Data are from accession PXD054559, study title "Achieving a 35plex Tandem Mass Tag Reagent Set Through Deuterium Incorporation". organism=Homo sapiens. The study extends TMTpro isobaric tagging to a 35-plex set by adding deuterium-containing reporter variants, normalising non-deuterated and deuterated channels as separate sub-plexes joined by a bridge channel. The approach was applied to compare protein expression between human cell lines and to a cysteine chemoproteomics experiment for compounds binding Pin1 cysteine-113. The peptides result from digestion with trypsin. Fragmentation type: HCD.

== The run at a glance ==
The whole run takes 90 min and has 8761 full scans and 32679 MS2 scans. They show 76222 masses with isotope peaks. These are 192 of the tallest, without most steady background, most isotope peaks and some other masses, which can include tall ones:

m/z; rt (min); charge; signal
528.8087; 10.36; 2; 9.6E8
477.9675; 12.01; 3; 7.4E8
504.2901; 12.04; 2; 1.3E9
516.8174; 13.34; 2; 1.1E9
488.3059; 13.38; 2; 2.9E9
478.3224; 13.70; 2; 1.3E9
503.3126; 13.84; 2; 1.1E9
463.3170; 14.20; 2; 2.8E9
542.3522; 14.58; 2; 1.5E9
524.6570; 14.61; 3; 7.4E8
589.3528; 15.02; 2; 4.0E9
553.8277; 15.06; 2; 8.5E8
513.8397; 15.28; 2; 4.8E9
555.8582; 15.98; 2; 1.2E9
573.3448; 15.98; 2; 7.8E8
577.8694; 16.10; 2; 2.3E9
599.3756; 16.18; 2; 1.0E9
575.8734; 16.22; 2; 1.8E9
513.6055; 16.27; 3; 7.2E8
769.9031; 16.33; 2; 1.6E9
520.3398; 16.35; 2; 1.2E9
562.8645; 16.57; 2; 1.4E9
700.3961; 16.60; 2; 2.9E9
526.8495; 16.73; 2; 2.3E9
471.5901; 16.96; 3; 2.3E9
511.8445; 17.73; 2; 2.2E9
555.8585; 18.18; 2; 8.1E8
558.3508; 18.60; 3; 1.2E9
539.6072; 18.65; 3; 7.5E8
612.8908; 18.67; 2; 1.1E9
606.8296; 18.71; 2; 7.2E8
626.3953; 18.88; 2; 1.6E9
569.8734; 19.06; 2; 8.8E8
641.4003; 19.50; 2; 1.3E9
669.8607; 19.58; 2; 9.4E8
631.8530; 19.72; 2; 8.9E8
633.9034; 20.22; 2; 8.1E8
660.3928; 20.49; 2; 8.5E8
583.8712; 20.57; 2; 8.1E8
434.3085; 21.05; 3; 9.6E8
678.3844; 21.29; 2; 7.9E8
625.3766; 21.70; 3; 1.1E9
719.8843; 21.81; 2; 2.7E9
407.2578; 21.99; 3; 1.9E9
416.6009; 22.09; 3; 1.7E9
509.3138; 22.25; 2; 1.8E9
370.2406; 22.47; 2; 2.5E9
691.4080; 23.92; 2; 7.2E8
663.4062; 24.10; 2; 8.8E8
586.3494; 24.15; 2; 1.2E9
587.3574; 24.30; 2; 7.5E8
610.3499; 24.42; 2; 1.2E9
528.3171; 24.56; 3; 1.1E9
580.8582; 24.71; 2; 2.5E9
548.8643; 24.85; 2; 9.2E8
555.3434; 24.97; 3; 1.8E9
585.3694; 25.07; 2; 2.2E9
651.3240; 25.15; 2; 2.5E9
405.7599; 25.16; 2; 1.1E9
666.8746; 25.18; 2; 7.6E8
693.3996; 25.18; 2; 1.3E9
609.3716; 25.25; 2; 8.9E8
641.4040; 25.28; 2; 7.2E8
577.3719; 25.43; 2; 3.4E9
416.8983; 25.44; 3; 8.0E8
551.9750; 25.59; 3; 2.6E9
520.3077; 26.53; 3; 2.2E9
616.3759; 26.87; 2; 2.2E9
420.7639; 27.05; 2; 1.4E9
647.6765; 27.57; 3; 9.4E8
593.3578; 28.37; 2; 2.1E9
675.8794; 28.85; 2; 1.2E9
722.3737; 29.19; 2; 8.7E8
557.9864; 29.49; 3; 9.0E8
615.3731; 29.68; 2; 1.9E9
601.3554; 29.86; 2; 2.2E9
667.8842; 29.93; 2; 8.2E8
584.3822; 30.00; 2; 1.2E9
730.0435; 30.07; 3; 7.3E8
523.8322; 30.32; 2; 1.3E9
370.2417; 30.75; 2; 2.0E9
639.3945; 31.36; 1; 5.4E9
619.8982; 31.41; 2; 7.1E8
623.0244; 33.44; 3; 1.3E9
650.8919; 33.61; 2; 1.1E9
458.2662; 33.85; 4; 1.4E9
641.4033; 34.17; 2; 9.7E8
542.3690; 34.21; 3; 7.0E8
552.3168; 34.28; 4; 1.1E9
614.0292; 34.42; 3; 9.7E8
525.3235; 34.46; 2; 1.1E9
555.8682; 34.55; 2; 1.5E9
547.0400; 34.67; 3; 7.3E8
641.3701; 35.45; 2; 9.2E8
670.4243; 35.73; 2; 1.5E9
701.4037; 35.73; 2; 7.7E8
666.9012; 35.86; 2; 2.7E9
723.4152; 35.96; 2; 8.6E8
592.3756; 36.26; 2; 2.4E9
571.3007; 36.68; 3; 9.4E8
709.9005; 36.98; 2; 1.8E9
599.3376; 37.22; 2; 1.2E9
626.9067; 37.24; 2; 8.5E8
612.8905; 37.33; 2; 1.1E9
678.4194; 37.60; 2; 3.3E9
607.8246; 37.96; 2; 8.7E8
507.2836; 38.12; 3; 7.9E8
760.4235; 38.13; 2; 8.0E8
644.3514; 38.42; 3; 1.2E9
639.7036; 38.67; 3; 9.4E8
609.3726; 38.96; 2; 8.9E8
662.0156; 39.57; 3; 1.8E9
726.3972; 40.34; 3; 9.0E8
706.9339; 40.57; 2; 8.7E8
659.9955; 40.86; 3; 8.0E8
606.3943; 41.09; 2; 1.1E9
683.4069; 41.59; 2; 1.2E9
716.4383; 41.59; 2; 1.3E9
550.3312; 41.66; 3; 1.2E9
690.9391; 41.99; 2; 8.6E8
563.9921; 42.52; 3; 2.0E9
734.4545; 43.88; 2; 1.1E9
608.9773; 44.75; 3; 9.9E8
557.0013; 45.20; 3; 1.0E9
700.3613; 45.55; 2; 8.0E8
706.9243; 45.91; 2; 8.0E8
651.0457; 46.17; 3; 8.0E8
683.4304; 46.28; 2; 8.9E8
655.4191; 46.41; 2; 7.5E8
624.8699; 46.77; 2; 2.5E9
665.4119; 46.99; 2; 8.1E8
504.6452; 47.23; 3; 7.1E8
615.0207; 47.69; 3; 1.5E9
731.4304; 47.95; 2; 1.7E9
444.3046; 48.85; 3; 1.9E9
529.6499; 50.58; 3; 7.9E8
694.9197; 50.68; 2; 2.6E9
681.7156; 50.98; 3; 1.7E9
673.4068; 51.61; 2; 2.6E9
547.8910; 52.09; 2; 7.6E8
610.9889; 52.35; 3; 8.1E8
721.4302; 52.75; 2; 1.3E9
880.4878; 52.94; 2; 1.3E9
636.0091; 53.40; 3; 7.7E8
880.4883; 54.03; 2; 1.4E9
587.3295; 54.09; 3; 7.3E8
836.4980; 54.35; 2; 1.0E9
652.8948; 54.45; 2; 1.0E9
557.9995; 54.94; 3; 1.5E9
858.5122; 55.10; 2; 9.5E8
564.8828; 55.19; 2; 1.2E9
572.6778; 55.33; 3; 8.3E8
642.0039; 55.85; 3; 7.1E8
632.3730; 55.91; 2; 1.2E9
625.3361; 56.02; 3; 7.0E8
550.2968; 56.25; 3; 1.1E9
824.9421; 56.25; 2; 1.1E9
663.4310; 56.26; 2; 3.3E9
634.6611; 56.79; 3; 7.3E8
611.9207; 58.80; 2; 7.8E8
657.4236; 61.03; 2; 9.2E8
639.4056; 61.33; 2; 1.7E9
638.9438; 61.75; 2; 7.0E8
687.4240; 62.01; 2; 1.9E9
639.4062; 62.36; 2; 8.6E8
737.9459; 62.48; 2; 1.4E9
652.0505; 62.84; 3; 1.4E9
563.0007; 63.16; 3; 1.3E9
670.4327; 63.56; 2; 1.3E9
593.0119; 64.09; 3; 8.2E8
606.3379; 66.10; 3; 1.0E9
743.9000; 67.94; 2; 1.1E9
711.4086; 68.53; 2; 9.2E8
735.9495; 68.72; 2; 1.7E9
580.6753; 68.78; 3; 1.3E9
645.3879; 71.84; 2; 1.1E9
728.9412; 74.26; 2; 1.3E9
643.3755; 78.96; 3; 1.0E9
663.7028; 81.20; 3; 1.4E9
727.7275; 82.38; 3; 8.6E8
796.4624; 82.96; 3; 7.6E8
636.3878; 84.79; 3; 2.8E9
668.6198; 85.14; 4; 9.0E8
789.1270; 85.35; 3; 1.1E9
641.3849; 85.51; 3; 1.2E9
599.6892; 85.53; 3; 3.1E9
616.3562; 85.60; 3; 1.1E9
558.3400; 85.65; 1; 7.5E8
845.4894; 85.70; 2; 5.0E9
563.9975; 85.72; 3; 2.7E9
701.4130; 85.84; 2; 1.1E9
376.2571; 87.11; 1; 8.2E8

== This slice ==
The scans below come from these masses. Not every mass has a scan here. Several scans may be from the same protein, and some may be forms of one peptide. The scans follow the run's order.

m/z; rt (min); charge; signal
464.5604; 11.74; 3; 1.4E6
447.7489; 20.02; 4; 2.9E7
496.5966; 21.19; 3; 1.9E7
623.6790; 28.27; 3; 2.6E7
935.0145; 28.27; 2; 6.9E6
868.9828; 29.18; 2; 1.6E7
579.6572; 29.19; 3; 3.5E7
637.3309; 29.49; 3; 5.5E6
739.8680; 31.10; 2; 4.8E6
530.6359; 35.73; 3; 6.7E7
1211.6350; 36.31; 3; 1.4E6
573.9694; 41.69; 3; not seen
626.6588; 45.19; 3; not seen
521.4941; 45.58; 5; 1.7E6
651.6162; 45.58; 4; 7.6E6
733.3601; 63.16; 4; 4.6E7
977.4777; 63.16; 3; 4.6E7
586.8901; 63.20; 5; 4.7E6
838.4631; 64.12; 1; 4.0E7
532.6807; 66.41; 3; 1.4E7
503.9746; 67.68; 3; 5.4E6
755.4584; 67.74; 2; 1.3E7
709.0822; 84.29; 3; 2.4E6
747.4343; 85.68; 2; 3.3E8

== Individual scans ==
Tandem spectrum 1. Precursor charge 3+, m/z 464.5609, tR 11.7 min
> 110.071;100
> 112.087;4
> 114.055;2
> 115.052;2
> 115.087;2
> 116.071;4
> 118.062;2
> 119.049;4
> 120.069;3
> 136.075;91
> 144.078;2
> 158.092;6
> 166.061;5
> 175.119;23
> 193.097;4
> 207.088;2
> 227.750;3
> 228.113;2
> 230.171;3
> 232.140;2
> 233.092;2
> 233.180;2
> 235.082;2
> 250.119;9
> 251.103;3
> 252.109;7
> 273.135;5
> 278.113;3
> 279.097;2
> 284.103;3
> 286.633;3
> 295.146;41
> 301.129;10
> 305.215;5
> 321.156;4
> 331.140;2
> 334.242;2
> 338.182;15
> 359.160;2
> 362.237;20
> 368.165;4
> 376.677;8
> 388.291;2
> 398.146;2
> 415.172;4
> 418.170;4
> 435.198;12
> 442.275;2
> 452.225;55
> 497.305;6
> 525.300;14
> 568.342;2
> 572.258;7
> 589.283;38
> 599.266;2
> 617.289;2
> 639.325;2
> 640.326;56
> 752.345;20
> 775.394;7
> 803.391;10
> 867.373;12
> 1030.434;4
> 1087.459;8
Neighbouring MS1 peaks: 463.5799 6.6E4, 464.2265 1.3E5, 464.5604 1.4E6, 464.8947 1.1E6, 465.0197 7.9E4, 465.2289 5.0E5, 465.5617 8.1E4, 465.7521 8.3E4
Peptide: (+304.21)-GYDYHNYR [firm, 99%]
From: Heterogeneous nuclear ribonucleoprotein Q (SYNCRIP, O60506)
Annotation: 110.071 Imm-H; 112.087 Imm-R-NH3; 136.075 Imm-Y; 158.092 y1-NH3; 175.119 y1; 250.119 internal NY-CO; 251.103 internal YD-CO; 252.109 internal HN; 273.135 internal YH-CO; 278.113 internal NY; 279.097 internal YD; 286.633 y4-NH3++; 295.146 y4++; 301.129 internal YH; 305.215 cleaved tag; 321.156 y2-NH3; 334.242 a1; 338.182 y2; 362.237 b1; 368.165 y5-NH3++; 376.677 y5++; 415.172 internal YHN; 435.198 y3-NH3; 452.225 y3; 497.305 a2; 525.300 b2; 572.258 y4-NH3; 589.283 y4; 640.326 b3; 752.345 y5; 775.394 a4; 803.391 b4; 867.373 y6; 1030.434 y7

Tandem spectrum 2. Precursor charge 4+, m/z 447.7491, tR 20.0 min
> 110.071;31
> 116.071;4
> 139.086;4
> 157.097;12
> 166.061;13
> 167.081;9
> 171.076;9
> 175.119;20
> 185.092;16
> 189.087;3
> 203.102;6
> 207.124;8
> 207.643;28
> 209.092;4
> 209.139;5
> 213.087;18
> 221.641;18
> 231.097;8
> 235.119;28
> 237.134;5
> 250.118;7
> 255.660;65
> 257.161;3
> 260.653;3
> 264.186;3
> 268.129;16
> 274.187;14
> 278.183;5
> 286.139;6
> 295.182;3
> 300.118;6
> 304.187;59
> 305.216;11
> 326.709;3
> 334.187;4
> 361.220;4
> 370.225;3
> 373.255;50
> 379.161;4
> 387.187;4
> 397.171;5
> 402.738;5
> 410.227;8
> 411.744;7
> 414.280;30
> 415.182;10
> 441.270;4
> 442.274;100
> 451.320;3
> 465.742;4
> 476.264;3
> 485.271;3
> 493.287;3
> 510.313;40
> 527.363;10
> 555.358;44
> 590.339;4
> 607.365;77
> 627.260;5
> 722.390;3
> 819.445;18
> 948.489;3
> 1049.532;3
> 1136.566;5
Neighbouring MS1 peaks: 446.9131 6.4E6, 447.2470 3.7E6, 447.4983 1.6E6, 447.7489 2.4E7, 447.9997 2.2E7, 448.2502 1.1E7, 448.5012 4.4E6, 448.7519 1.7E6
Peptide: (+304.21)-HLPSTEPDPHVVR [firm, 99%]
From: Heterogeneous nuclear ribonucleoprotein U-like protein 1 (HNRNPUL1, Q9BUJ2)
Annotation: 110.071 Imm-H; 157.097 internal PS-CO; 167.081 internal PS-H2O; 171.076 internal ST-H2O; 175.119 y1; 185.092 internal PS; 189.087 internal ST; 203.102 internal TE-CO; 207.124 internal PH-CO; 209.139 internal HV-CO; 213.087 internal PD; 221.641 b1++; 231.097 internal TE; 235.119 internal PH; 237.134 internal HV; 255.660 y4++; 257.161 y2-NH3; 268.129 internal PST-H2O; 274.187 y2; 278.183 b2++; 286.139 internal PST; 304.187 y5++; 305.216 cleaved tag; 326.709 b3++; 334.187 internal PHV; 361.220 b4-H2O++; 370.225 b4++; 373.255 y3; 410.227 y7++; 411.744 b5-H2O++; 414.280 a1; 415.182 internal PSTE; 442.274 b1; 465.742 y8-H2O++; 476.264 b6-H2O++; 485.271 b6++; 493.287 y4-NH3; 510.313 y4; 527.363 a2; 555.358 b2; 590.339 y5-NH3; 607.365 y5; 627.260 internal PSTEPD; 722.390 y6; 819.445 y7; 948.489 y8; 1049.532 y9; 1136.566 y10

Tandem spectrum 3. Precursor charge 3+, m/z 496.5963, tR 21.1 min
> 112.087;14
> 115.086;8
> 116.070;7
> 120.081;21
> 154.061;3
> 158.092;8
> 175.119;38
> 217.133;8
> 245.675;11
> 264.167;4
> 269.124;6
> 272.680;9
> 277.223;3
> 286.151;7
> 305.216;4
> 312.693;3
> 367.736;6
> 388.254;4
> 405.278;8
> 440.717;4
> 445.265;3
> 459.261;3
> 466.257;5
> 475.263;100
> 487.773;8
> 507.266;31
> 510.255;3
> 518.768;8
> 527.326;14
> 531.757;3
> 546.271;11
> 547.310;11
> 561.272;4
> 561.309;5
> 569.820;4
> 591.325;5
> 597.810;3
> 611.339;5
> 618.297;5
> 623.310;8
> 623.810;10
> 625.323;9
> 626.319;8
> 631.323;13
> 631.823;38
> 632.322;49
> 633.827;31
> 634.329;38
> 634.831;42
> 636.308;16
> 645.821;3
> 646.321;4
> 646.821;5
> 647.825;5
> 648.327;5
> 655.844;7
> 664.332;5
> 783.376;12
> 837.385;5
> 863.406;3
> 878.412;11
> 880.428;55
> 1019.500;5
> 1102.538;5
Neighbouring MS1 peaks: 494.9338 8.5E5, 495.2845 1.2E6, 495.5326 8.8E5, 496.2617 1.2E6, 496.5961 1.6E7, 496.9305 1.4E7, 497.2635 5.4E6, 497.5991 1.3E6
Peptide: (+304.21)-M(+15.99)RPFEGFQR [firm, 99%]
From: Heterogeneous nuclear ribonucleoprotein U-like protein 1 (HNRNPUL1, Q9BUJ2)
Annotation: 112.087 Imm-R-NH3; 120.081 Imm-F; 158.092 y1-NH3; 175.119 y1; 286.151 y2-NH3; 305.216 cleaved tag; 440.717 y7++; 475.263 prec-CH4SO+++; 507.266 y4; 510.255 y8-NH3++; 518.768 y8++; 591.325 b2-NH3; 618.297 y5-H2O; 636.308 y5; 648.327 b8-H2O++; 783.376 y6; 863.406 y7-NH3; 880.428 y7; 1019.500 y8-NH3

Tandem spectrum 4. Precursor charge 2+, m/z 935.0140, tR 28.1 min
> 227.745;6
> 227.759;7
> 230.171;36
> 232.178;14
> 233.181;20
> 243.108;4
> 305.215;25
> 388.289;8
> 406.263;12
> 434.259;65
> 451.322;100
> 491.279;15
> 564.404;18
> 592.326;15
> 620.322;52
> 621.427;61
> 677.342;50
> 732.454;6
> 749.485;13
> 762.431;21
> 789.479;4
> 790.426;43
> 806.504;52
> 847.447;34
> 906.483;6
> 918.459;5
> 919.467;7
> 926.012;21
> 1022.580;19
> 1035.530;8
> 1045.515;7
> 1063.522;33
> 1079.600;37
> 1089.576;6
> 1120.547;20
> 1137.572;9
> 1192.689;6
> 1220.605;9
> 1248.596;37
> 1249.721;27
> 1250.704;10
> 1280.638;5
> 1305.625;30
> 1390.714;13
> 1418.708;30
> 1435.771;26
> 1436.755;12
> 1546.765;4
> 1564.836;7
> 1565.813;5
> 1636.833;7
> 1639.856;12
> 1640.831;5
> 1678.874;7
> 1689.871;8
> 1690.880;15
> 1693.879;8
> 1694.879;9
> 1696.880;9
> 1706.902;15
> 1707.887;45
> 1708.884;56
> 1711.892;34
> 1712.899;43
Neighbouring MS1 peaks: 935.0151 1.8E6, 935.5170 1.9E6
Peptide: (+304.21)-EGEGLGSEGQGIK(+304.21) [firm, 99%]
From: SURP and G-patch domain-containing protein 1 (SUGP1, Q8IWZ8)
Annotation: 243.108 internal GQG; 305.215 cleaved tag; 406.263 a1; 434.259 b1; 451.322 y1; 491.279 b2; 564.404 y2; 592.326 a3; 620.322 b3; 621.427 y3; 677.342 b4; 732.454 y4-NH3; 749.485 y4; 762.431 a5; 789.479 y5-NH3; 790.426 b5; 806.504 y5; 847.447 b6; 926.012 prec-H2O++; 1022.580 y7; 1035.530 a8; 1045.515 b8-H2O; 1063.522 b8; 1079.600 y8; 1120.547 b9; 1192.689 y9; 1220.605 a10; 1248.596 b10; 1305.625 b11; 1390.714 a12; 1418.708 b12; 1435.771 y12

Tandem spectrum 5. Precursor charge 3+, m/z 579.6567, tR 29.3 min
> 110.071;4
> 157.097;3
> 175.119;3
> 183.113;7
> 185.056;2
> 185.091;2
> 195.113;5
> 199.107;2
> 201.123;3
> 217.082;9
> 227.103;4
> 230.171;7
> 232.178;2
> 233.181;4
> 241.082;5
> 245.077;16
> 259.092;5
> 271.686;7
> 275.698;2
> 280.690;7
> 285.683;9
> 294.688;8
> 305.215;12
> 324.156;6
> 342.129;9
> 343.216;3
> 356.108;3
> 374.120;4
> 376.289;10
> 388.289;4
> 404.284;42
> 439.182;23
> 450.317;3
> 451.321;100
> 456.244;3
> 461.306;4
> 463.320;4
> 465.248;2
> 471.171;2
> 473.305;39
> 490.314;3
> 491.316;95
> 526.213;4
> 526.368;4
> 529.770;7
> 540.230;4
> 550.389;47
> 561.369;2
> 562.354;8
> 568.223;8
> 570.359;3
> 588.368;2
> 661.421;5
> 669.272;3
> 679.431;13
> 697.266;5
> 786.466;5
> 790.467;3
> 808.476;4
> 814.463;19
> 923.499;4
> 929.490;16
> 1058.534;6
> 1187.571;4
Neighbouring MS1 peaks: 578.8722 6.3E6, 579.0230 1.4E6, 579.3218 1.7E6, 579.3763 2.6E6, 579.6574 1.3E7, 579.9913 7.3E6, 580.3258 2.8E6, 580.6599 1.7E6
Peptide: (+304.21)-VSPPEDEEVK(+304.21) [firm, 99%]
From: SURP and G-patch domain-containing protein 1 (SUGP1, Q8IWZ8)
Annotation: 157.097 internal SP-CO; 185.091 internal SP; 195.113 internal PP; 199.107 internal PE-CO; 217.082 internal ED-CO; 227.103 internal PE; 241.082 internal EE-H2O; 245.077 internal ED; 259.092 internal EE; 275.698 y2++; 305.215 cleaved tag; 324.156 internal PPE; 342.129 internal PED; 356.108 internal EDE-H2O; 374.120 internal EDE; 376.289 a1; 404.284 b1; 439.182 internal PPED; 451.321 y1; 463.320 a2; 471.171 internal PEDE; 473.305 b2-H2O; 491.316 b2; 550.389 y2; 568.223 internal PPEDE; 570.359 b3-H2O; 588.368 b3; 661.421 y3-H2O; 679.431 y3; 697.266 internal PPEDEE; 786.466 a5; 790.467 y4-H2O; 808.476 y4; 814.463 b5; 923.499 y5; 929.490 b6; 1058.534 b7; 1187.571 b8

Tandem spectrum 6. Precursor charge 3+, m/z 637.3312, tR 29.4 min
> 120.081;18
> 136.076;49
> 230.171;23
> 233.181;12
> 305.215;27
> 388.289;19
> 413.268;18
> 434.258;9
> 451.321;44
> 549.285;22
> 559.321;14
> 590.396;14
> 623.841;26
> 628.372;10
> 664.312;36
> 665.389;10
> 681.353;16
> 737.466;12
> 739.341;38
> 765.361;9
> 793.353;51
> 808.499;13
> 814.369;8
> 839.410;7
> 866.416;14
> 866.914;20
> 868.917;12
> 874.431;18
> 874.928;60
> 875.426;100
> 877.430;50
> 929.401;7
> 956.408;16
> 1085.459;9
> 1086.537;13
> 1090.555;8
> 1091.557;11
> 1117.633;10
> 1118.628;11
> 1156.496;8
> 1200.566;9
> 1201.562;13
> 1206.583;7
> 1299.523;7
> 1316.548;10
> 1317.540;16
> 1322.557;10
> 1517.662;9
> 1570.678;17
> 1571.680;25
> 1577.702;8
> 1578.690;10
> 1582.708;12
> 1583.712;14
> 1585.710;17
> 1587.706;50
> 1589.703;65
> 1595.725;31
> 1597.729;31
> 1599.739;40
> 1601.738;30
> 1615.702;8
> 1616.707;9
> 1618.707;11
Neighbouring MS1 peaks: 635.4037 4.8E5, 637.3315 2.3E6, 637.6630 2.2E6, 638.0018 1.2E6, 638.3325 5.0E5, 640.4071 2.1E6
Peptide: (+304.21)-EDDEYEAFRK(+304.21) [firm, 99%]
From: SURP and G-patch domain-containing protein 1 (SUGP1, Q8IWZ8)
Annotation: 120.081 Imm-F; 136.076 Imm-Y; 305.215 cleaved tag; 413.268 y4++; 434.258 b1; 451.321 y1; 549.285 b2; 559.321 y6++; 590.396 y2-NH3; 623.841 y7++; 664.312 b3; 681.353 y8++; 737.466 y3-NH3; 765.361 a4; 793.353 b4; 808.499 y4-NH3; 1085.459 b6; 1117.633 y6; 1118.628 y6 isotope; 1156.496 b7

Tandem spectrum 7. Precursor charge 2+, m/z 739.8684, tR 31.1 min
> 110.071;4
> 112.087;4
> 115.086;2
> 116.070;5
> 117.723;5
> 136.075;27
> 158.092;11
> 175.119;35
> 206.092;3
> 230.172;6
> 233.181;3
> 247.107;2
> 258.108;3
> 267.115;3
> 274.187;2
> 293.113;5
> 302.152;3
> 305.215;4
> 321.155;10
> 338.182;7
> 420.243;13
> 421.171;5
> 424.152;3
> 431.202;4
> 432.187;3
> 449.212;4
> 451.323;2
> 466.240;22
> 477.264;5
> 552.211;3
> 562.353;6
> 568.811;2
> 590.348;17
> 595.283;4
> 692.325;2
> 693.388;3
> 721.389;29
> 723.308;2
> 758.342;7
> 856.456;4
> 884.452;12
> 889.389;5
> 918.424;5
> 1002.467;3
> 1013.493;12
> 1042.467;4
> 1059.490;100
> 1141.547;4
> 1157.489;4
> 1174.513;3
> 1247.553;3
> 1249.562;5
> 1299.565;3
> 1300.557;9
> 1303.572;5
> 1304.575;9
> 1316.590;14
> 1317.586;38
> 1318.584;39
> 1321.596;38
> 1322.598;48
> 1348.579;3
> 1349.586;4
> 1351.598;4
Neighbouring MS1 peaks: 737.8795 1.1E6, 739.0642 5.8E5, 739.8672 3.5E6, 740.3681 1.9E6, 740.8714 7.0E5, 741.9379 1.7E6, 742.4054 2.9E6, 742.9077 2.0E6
Peptide: (+304.21)-DGLMYEQYR [firm, 99%]
From: Exocyst complex component 3 (EXOC3, O60645)
Annotation: 112.087 Imm-R-NH3; 136.075 Imm-Y; 158.092 y1-NH3; 175.119 y1; 258.108 internal EQ; 293.113 internal YE; 302.152 internal GLM; 305.215 cleaved tag; 321.155 y2-NH3; 338.182 y2; 420.243 b1; 421.171 internal YEQ; 424.152 internal MYE; 449.212 y3-NH3; 466.240 y3; 477.264 b2; 552.211 internal MYEQ; 562.353 a3; 590.348 b3; 595.283 y4; 693.388 a4; 721.389 b4; 758.342 y5; 856.456 a5; 884.452 b5; 889.389 y6; 1002.467 y7; 1013.493 b6; 1042.467 y8-NH3; 1059.490 y8; 1141.547 b7

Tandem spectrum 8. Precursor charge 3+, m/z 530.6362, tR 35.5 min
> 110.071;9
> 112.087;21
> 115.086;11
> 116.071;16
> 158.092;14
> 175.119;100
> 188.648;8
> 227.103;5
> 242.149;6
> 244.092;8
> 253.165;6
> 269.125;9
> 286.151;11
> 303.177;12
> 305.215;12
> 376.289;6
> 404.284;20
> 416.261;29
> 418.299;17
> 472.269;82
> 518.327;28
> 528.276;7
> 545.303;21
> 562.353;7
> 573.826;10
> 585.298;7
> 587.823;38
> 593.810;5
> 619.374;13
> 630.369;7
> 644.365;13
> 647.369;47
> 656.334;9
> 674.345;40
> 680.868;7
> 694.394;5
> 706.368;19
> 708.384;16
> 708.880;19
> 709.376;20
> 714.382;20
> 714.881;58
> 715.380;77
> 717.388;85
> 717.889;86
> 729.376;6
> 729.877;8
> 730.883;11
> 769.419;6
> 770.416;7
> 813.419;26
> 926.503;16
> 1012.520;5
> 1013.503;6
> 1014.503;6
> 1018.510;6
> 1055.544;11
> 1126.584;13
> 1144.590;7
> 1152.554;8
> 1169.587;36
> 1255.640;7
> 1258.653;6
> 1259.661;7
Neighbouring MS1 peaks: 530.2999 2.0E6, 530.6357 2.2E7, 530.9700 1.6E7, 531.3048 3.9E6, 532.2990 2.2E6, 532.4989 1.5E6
Peptide: (+304.21)-VNELREELQR [firm, 99%]
From: Heterogeneous nuclear ribonucleoprotein U-like protein 1 (HNRNPUL1, Q9BUJ2)
Annotation: 112.087 Imm-R-NH3; 158.092 y1-NH3; 175.119 y1; 242.149 internal LQ; 244.092 internal NE; 286.151 y2-NH3; 303.177 y2; 305.215 cleaved tag; 376.289 a1; 404.284 b1; 416.261 y3; 472.269 y7++; 518.327 b2; 528.276 y4-NH3; 545.303 y4; 585.298 y9-NH3++; 587.823 b7++; 593.810 y9++; 619.374 a3; 644.365 b8++; 647.369 b3; 656.334 y5-H2O; 674.345 y5; 813.419 y6-NH3; 926.503 y7-NH3; 1055.544 y8-NH3; 1169.587 y9-NH3

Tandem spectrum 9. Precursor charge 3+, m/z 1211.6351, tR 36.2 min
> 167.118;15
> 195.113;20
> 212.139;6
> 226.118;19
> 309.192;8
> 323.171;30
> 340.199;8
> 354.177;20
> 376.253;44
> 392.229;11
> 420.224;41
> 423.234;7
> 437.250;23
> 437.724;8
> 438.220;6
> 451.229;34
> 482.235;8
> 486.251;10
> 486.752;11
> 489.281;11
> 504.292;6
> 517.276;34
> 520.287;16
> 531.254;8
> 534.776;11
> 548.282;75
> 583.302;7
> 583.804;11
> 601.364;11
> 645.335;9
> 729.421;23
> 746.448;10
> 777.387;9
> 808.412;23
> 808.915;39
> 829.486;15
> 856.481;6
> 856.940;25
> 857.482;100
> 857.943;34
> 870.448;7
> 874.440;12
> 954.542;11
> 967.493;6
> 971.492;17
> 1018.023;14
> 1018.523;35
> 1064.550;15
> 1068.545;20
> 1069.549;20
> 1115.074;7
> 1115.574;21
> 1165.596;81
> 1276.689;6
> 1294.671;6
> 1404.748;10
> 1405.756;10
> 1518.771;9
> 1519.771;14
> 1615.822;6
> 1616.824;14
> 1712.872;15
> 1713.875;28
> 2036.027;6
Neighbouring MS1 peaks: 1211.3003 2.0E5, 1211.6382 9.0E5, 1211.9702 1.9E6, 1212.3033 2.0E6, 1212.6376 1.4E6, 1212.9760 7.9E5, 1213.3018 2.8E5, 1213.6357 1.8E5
Peptide: (+304.21)-APQQQPPPQQPPPPQPPPQQPPPPPSYSPAR [firm, 99%]
From: Heterogeneous nuclear ribonucleoprotein U-like protein 1 (HNRNPUL1, Q9BUJ2)
Annotation: 323.171 internal QPP; 354.177 internal PQQ; 376.253 b1; 420.224 internal QPPP; 437.724 y8++; 451.229 internal QQPP; 482.235 internal PQQQ; 486.251 y9++; 486.752 y9++ isotope; 517.276 internal PPPPQ; 534.776 y10++; 548.282 internal PPPQQ; 583.302 y11++; 601.364 b3; 645.335 internal PPPQQP; 729.421 b4; 777.387 y7; 808.412 y15++; 808.915 y15++ isotope; 829.486 a5; 856.940 y16++; 857.482 b5; 874.440 y8; 971.492 y9; 1018.023 y19++; 1018.523 y19++ isotope; 1068.545 y10; 1069.549 y10 isotope; 1115.074 y21++; 1165.596 y11; 1276.689 b9; 1404.748 b10; 1405.756 b10 isotope; 1518.771 y14; 1519.771 y14 isotope; 1615.822 y15; 1712.872 y16; 1713.875 y16 isotope

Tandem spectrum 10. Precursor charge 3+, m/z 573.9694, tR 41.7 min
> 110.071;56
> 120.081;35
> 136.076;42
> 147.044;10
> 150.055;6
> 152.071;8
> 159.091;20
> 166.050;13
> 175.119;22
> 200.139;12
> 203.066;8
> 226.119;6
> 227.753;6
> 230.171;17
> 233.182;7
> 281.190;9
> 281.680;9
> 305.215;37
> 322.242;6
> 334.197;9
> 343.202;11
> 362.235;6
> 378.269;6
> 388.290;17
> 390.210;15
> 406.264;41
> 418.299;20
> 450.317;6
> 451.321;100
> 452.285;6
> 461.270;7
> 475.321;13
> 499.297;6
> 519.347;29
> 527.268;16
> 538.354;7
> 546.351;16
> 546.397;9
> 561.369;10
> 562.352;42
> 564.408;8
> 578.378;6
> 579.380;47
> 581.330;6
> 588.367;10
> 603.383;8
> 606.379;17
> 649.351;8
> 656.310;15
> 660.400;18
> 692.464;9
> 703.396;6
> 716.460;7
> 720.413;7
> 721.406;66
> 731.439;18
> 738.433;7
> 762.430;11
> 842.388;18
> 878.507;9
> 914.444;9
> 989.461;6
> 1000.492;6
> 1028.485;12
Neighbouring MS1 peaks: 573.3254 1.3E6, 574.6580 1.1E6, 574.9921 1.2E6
Peptide: (+304.21)-LQNAFWEHGASR [firm, 99%]
From: RelA-associated inhibitor (PPP1R13L, Q8WUF5)
Annotation: 110.071 Imm-H; 120.081 Imm-F; 159.091 Imm-W; 175.119 y1; 305.215 cleaved tag; 390.210 y4; 418.299 b1; 527.268 y5; 656.310 y6; 660.400 b3; 731.439 b4; 842.388 y7; 878.507 b5; 989.461 y8

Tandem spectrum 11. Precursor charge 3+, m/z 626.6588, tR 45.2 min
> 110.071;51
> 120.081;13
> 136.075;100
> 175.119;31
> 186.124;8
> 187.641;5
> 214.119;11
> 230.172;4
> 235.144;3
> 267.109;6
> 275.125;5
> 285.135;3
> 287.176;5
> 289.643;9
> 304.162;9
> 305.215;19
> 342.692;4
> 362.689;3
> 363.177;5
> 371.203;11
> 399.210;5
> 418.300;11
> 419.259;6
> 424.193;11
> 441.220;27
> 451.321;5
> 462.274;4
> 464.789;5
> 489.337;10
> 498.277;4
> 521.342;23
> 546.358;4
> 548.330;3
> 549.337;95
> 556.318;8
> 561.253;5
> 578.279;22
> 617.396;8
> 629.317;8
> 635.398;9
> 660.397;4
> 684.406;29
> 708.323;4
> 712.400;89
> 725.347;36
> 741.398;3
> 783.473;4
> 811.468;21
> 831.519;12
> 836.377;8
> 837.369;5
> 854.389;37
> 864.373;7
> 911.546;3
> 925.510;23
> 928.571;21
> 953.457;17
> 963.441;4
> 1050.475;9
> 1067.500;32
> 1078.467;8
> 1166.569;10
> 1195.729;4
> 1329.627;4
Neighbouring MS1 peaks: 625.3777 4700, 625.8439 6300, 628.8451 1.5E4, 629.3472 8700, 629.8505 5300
Peptide: (+304.21)-PFYVNVEFHHER [firm, 99%]
From: Breakpoint cluster region protein (BCR, P11274)
Annotation: 110.071 Imm-H; 120.081 Imm-F; 136.075 Imm-Y; 175.119 y1; 186.124 internal VN-CO; 214.119 internal VN; 267.109 internal HE; 275.125 internal HH; 285.135 internal FH; 289.643 y4++; 304.162 y2; 305.215 cleaved tag; 363.177 y5++; 424.193 y3-NH3; 441.220 y3; 521.342 a2; 549.337 b2; 561.253 y4-NH3; 578.279 y4; 684.406 a3; 708.323 y5-NH3; 712.400 b3; 725.347 y5; 783.473 a4; 811.468 b4; 836.377 y6-H2O; 837.369 y6-NH3; 854.389 y6; 925.510 b5; 953.457 y7; 1050.475 y8-NH3; 1067.500 y8; 1166.569 y9; 1329.627 y10

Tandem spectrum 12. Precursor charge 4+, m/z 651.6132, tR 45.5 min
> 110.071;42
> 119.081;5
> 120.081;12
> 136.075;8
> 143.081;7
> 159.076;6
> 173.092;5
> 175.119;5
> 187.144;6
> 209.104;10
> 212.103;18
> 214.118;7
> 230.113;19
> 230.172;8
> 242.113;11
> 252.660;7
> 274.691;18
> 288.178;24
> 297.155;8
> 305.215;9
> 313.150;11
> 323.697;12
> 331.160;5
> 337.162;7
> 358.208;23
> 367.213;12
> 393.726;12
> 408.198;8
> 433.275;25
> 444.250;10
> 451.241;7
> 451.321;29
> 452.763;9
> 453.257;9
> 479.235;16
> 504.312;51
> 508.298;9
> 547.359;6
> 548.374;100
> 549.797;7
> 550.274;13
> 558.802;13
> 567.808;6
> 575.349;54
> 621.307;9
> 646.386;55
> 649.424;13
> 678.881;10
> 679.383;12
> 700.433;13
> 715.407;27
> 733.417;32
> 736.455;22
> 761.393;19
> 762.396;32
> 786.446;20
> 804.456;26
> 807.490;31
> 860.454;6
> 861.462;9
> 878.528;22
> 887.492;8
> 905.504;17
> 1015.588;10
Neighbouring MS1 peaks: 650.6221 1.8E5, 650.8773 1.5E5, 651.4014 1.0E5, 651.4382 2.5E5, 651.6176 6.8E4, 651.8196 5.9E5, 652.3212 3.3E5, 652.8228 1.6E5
Peptide: (+304.21)-QAAASATQTIAAAQHAASTPK(+304.21) [firm, 99%]
From: Talin-1 (TLN1, Q9Y490)
Annotation: 110.071 Imm-H; 143.081 internal AA; 159.076 internal AS; 173.092 internal AT; 209.104 internal HA; 212.103 internal TQ-H2O; 214.118 internal AAA; 230.113 internal TQ; 274.691 y2++; 305.215 cleaved tag; 313.150 internal TQT-H2O; 331.160 internal TQT; 337.162 internal AQH; 408.198 internal AAQH; 433.275 b1; 444.250 internal TQTI; 451.321 y1; 504.312 b2; 508.298 y7++; 547.359 a3; 548.374 y2; 575.349 b3; 646.386 b4; 649.424 y3; 678.881 y11++; 679.383 y11++ isotope; 715.407 b5-H2O; 733.417 b5; 736.455 y4; 786.446 b6-H2O; 804.456 b6; 807.490 y5; 878.528 y6; 887.492 b7-H2O; 905.504 b7; 1015.588 y7

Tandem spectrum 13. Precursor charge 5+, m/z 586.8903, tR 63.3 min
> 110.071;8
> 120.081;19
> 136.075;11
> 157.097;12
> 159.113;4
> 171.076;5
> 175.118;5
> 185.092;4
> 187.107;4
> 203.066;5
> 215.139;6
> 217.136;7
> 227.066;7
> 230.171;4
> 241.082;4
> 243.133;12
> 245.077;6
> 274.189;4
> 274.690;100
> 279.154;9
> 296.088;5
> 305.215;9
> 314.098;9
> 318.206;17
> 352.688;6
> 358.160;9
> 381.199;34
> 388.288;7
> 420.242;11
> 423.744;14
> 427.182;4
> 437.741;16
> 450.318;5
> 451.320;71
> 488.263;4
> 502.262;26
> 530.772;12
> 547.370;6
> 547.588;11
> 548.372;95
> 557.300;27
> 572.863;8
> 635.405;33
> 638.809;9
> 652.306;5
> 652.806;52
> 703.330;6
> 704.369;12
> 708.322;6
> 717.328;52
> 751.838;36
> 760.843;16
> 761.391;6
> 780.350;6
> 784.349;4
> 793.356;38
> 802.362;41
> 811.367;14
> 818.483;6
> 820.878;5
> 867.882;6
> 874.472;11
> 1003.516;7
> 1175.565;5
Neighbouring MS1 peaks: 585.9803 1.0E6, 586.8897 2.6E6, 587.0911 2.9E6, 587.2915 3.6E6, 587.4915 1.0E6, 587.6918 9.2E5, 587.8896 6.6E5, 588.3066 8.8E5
Peptide: (+304.21)-DHFGLEGDEESTMLEDSVSPK(+304.21) [firm, 99%]
From: Talin-1 (TLN1, Q9Y490)
Annotation: 110.071 Imm-H; 120.081 Imm-F; 157.097 internal SP-CO; 159.113 internal SV-CO; 185.092 internal SP; 187.107 internal SV; 203.066 internal DS; 215.139 internal LE-CO; 227.066 internal DE-H2O; 243.133 internal LE; 245.077 internal DE; 274.690 y2++; 279.154 b2++; 305.215 cleaved tag; 318.206 y3++; 352.688 b3++; 358.160 internal LED; 381.199 b4++; 420.242 b1; 437.741 b5++; 451.320 y1; 502.262 b6++; 530.772 b7++; 548.372 y2; 557.300 b2; 635.405 y3; 652.806 b9++; 704.369 b3; 708.322 b10-H2O++; 717.328 b10++; 751.838 b11-H2O++; 760.843 b11++; 761.391 b4; 802.362 b12-H2O++; 811.367 b12++; 867.882 b13-H2O++; 874.472 b5; 1003.516 b6; 1175.565 b8

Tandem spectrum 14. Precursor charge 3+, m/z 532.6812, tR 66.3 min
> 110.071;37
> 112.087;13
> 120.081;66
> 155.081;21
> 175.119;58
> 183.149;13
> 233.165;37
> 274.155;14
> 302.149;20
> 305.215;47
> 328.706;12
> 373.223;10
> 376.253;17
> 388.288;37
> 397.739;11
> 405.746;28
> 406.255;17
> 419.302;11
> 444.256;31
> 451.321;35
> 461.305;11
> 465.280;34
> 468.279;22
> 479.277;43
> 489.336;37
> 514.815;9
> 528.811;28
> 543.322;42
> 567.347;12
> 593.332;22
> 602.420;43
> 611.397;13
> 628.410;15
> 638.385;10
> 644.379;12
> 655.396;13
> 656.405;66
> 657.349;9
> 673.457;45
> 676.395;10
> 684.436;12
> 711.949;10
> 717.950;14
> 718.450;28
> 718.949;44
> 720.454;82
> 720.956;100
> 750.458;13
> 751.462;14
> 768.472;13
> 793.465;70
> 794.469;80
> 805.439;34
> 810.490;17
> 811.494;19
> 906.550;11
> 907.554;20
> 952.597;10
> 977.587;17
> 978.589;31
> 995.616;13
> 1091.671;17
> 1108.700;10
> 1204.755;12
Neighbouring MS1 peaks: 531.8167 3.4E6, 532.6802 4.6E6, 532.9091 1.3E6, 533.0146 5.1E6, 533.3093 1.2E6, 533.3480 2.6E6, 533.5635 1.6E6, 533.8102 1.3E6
Peptide: (+304.21)-ALLALPIRPATR [firm, 99%]
From: Retrotransposon Gag-like protein 8C (RTL8C, A6ZKI3)
Annotation: 112.087 Imm-R-NH3; 175.119 y1; 305.215 cleaved tag; 376.253 b1; 405.746 y7++; 444.256 y4; 489.336 b2; 602.420 b3; 673.457 b4; 793.465 y7-NH3; 810.490 y7; 906.550 y8-NH3; 977.587 y9-NH3

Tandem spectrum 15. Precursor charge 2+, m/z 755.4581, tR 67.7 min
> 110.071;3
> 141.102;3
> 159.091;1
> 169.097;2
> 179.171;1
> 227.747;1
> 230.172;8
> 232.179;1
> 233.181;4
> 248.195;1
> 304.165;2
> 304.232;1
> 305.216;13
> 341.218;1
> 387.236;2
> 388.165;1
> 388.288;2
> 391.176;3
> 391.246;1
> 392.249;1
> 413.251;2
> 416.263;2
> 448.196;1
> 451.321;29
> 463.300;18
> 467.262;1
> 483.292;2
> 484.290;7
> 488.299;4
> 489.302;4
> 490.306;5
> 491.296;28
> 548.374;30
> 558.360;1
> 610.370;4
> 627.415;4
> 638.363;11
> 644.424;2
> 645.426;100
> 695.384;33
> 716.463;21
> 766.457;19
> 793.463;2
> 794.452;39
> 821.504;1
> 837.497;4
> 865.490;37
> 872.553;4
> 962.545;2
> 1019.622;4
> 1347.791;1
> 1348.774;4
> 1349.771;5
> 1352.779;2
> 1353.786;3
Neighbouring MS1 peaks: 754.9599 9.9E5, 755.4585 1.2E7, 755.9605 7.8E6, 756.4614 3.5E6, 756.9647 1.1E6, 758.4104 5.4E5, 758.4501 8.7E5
Peptide: (+304.21)-WFGVAPPK(+304.21) [firm, 99%]
From: SURP and G-patch domain-containing protein 1 (SUGP1, Q8IWZ8)
Annotation: 141.102 internal AP-CO; 159.091 Imm-W; 169.097 internal AP; 304.165 internal FGV; 305.216 cleaved tag; 451.321 y1; 463.300 a1; 491.296 b1; 548.374 y2; 610.370 a2; 627.415 y3-H2O; 638.363 b2; 645.426 y3; 695.384 b3; 716.463 y4; 766.457 a4; 794.452 b4; 837.497 a5; 865.490 b5; 872.553 y6; 962.545 b6; 1019.622 y7

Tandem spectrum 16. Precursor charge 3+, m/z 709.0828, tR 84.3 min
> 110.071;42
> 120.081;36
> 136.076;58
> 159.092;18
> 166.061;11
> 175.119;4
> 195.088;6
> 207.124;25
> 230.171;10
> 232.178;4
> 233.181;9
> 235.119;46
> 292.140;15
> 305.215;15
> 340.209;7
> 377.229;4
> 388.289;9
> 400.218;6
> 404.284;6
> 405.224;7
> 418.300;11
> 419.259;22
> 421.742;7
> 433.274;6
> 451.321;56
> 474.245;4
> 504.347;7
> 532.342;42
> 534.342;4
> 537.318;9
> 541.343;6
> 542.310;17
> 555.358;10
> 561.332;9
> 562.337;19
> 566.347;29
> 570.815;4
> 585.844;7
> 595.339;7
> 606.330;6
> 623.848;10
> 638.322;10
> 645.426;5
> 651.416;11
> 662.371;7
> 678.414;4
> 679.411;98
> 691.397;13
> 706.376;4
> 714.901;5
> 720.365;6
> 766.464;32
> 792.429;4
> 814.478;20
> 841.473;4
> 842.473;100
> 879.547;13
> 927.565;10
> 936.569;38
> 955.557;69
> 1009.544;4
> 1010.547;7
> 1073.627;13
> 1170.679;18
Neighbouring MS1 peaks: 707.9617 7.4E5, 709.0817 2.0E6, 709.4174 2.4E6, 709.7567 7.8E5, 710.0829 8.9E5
Peptide: (+304.21)-NLFYLPHGLSIDK(+304.21) [firm, 99%]
From: Peptidyl-glycine alpha-amidating monooxygenase (PAM, P19021)
Annotation: 110.071 Imm-H; 120.081 Imm-F; 136.076 Imm-Y; 195.088 internal HG; 207.124 internal PH-CO; 235.119 internal PH; 292.140 internal PHG; 305.215 cleaved tag; 405.224 internal LPHG; 419.259 b1; 451.321 y1; 504.347 a2; 532.342 b2; 537.318 y7++; 566.347 y2; 585.844 y8++; 595.339 b7++; 623.848 b8++; 651.416 a3; 679.411 b3; 714.901 b10-H2O++; 766.464 y4; 814.478 a4; 842.473 b4; 879.547 y5; 927.565 a5; 936.569 y6; 955.557 b5; 1073.627 y7; 1170.679 y8

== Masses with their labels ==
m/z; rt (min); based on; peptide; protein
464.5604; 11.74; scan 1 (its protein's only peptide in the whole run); (+304.21)-GYDYHNYR; SYNCRIP (rests on one peptide)
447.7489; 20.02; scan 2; (+304.21)-HLPSTEPDPHVVR; HNRNPUL1
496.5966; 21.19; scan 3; (+304.21)-M(+15.99)RPFEGFQR; HNRNPUL1
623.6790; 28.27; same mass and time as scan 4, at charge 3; (+304.21)-EGEGLGSEGQGIK(+304.21); SUGP1
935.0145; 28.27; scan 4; (+304.21)-EGEGLGSEGQGIK(+304.21); SUGP1
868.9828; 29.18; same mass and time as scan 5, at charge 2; (+304.21)-VSPPEDEEVK(+304.21); SUGP1
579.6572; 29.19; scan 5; (+304.21)-VSPPEDEEVK(+304.21); SUGP1
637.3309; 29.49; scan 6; (+304.21)-EDDEYEAFRK(+304.21); SUGP1
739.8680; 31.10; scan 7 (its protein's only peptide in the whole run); (+304.21)-DGLMYEQYR; EXOC3 (rests on one peptide)
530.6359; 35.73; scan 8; (+304.21)-VNELREELQR; HNRNPUL1
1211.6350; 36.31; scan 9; (+304.21)-APQQQPPPQQPPPPQPPPQQPPPPPSYSPAR; HNRNPUL1
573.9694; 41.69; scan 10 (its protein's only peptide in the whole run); (+304.21)-LQNAFWEHGASR; PPP1R13L (rests on one peptide)
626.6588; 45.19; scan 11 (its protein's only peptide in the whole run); (+304.21)-PFYVNVEFHHER; BCR (rests on one peptide)
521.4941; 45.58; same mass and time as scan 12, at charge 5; (+304.21)-QAAASATQTIAAAQHAASTPK(+304.21); TLN1
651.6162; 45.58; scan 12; (+304.21)-QAAASATQTIAAAQHAASTPK(+304.21); TLN1
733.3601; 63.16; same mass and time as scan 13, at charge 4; (+304.21)-DHFGLEGDEESTMLEDSVSPK(+304.21); TLN1
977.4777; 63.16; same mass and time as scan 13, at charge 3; (+304.21)-DHFGLEGDEESTMLEDSVSPK(+304.21); TLN1
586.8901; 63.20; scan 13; (+304.21)-DHFGLEGDEESTMLEDSVSPK(+304.21); TLN1
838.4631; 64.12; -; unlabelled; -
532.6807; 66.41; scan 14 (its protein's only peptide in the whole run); (+304.21)-ALLALPIRPATR; RTL8C (rests on one peptide)
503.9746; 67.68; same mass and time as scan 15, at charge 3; (+304.21)-WFGVAPPK(+304.21); SUGP1
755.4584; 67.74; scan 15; (+304.21)-WFGVAPPK(+304.21); SUGP1
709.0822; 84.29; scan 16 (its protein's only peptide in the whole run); (+304.21)-NLFYLPHGLSIDK(+304.21); PAM (rests on one peptide)
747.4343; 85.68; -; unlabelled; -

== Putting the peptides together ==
- Scans 2, 3, 8 and 9: 4 peptides of Heterogeneous nuclear ribonucleoprotein U-like protein 1 (HNRNPUL1, Q9BUJ2). These scans cover residues 8-17, 271-283, 518-526 and 691-721 of its 856 residues.
- Scans 4, 5, 6 and 15: 4 peptides of SURP and G-patch domain-containing protein 1 (SUGP1, Q8IWZ8). These scans cover residues 17-24, 255-264, 577-589 and 615-624 of its 645 residues.
- Scans 12 and 13: 2 peptides of Talin-1 (TLN1, Q9Y490). These scans cover residues 407-427 and 923-943 of its 2541 residues.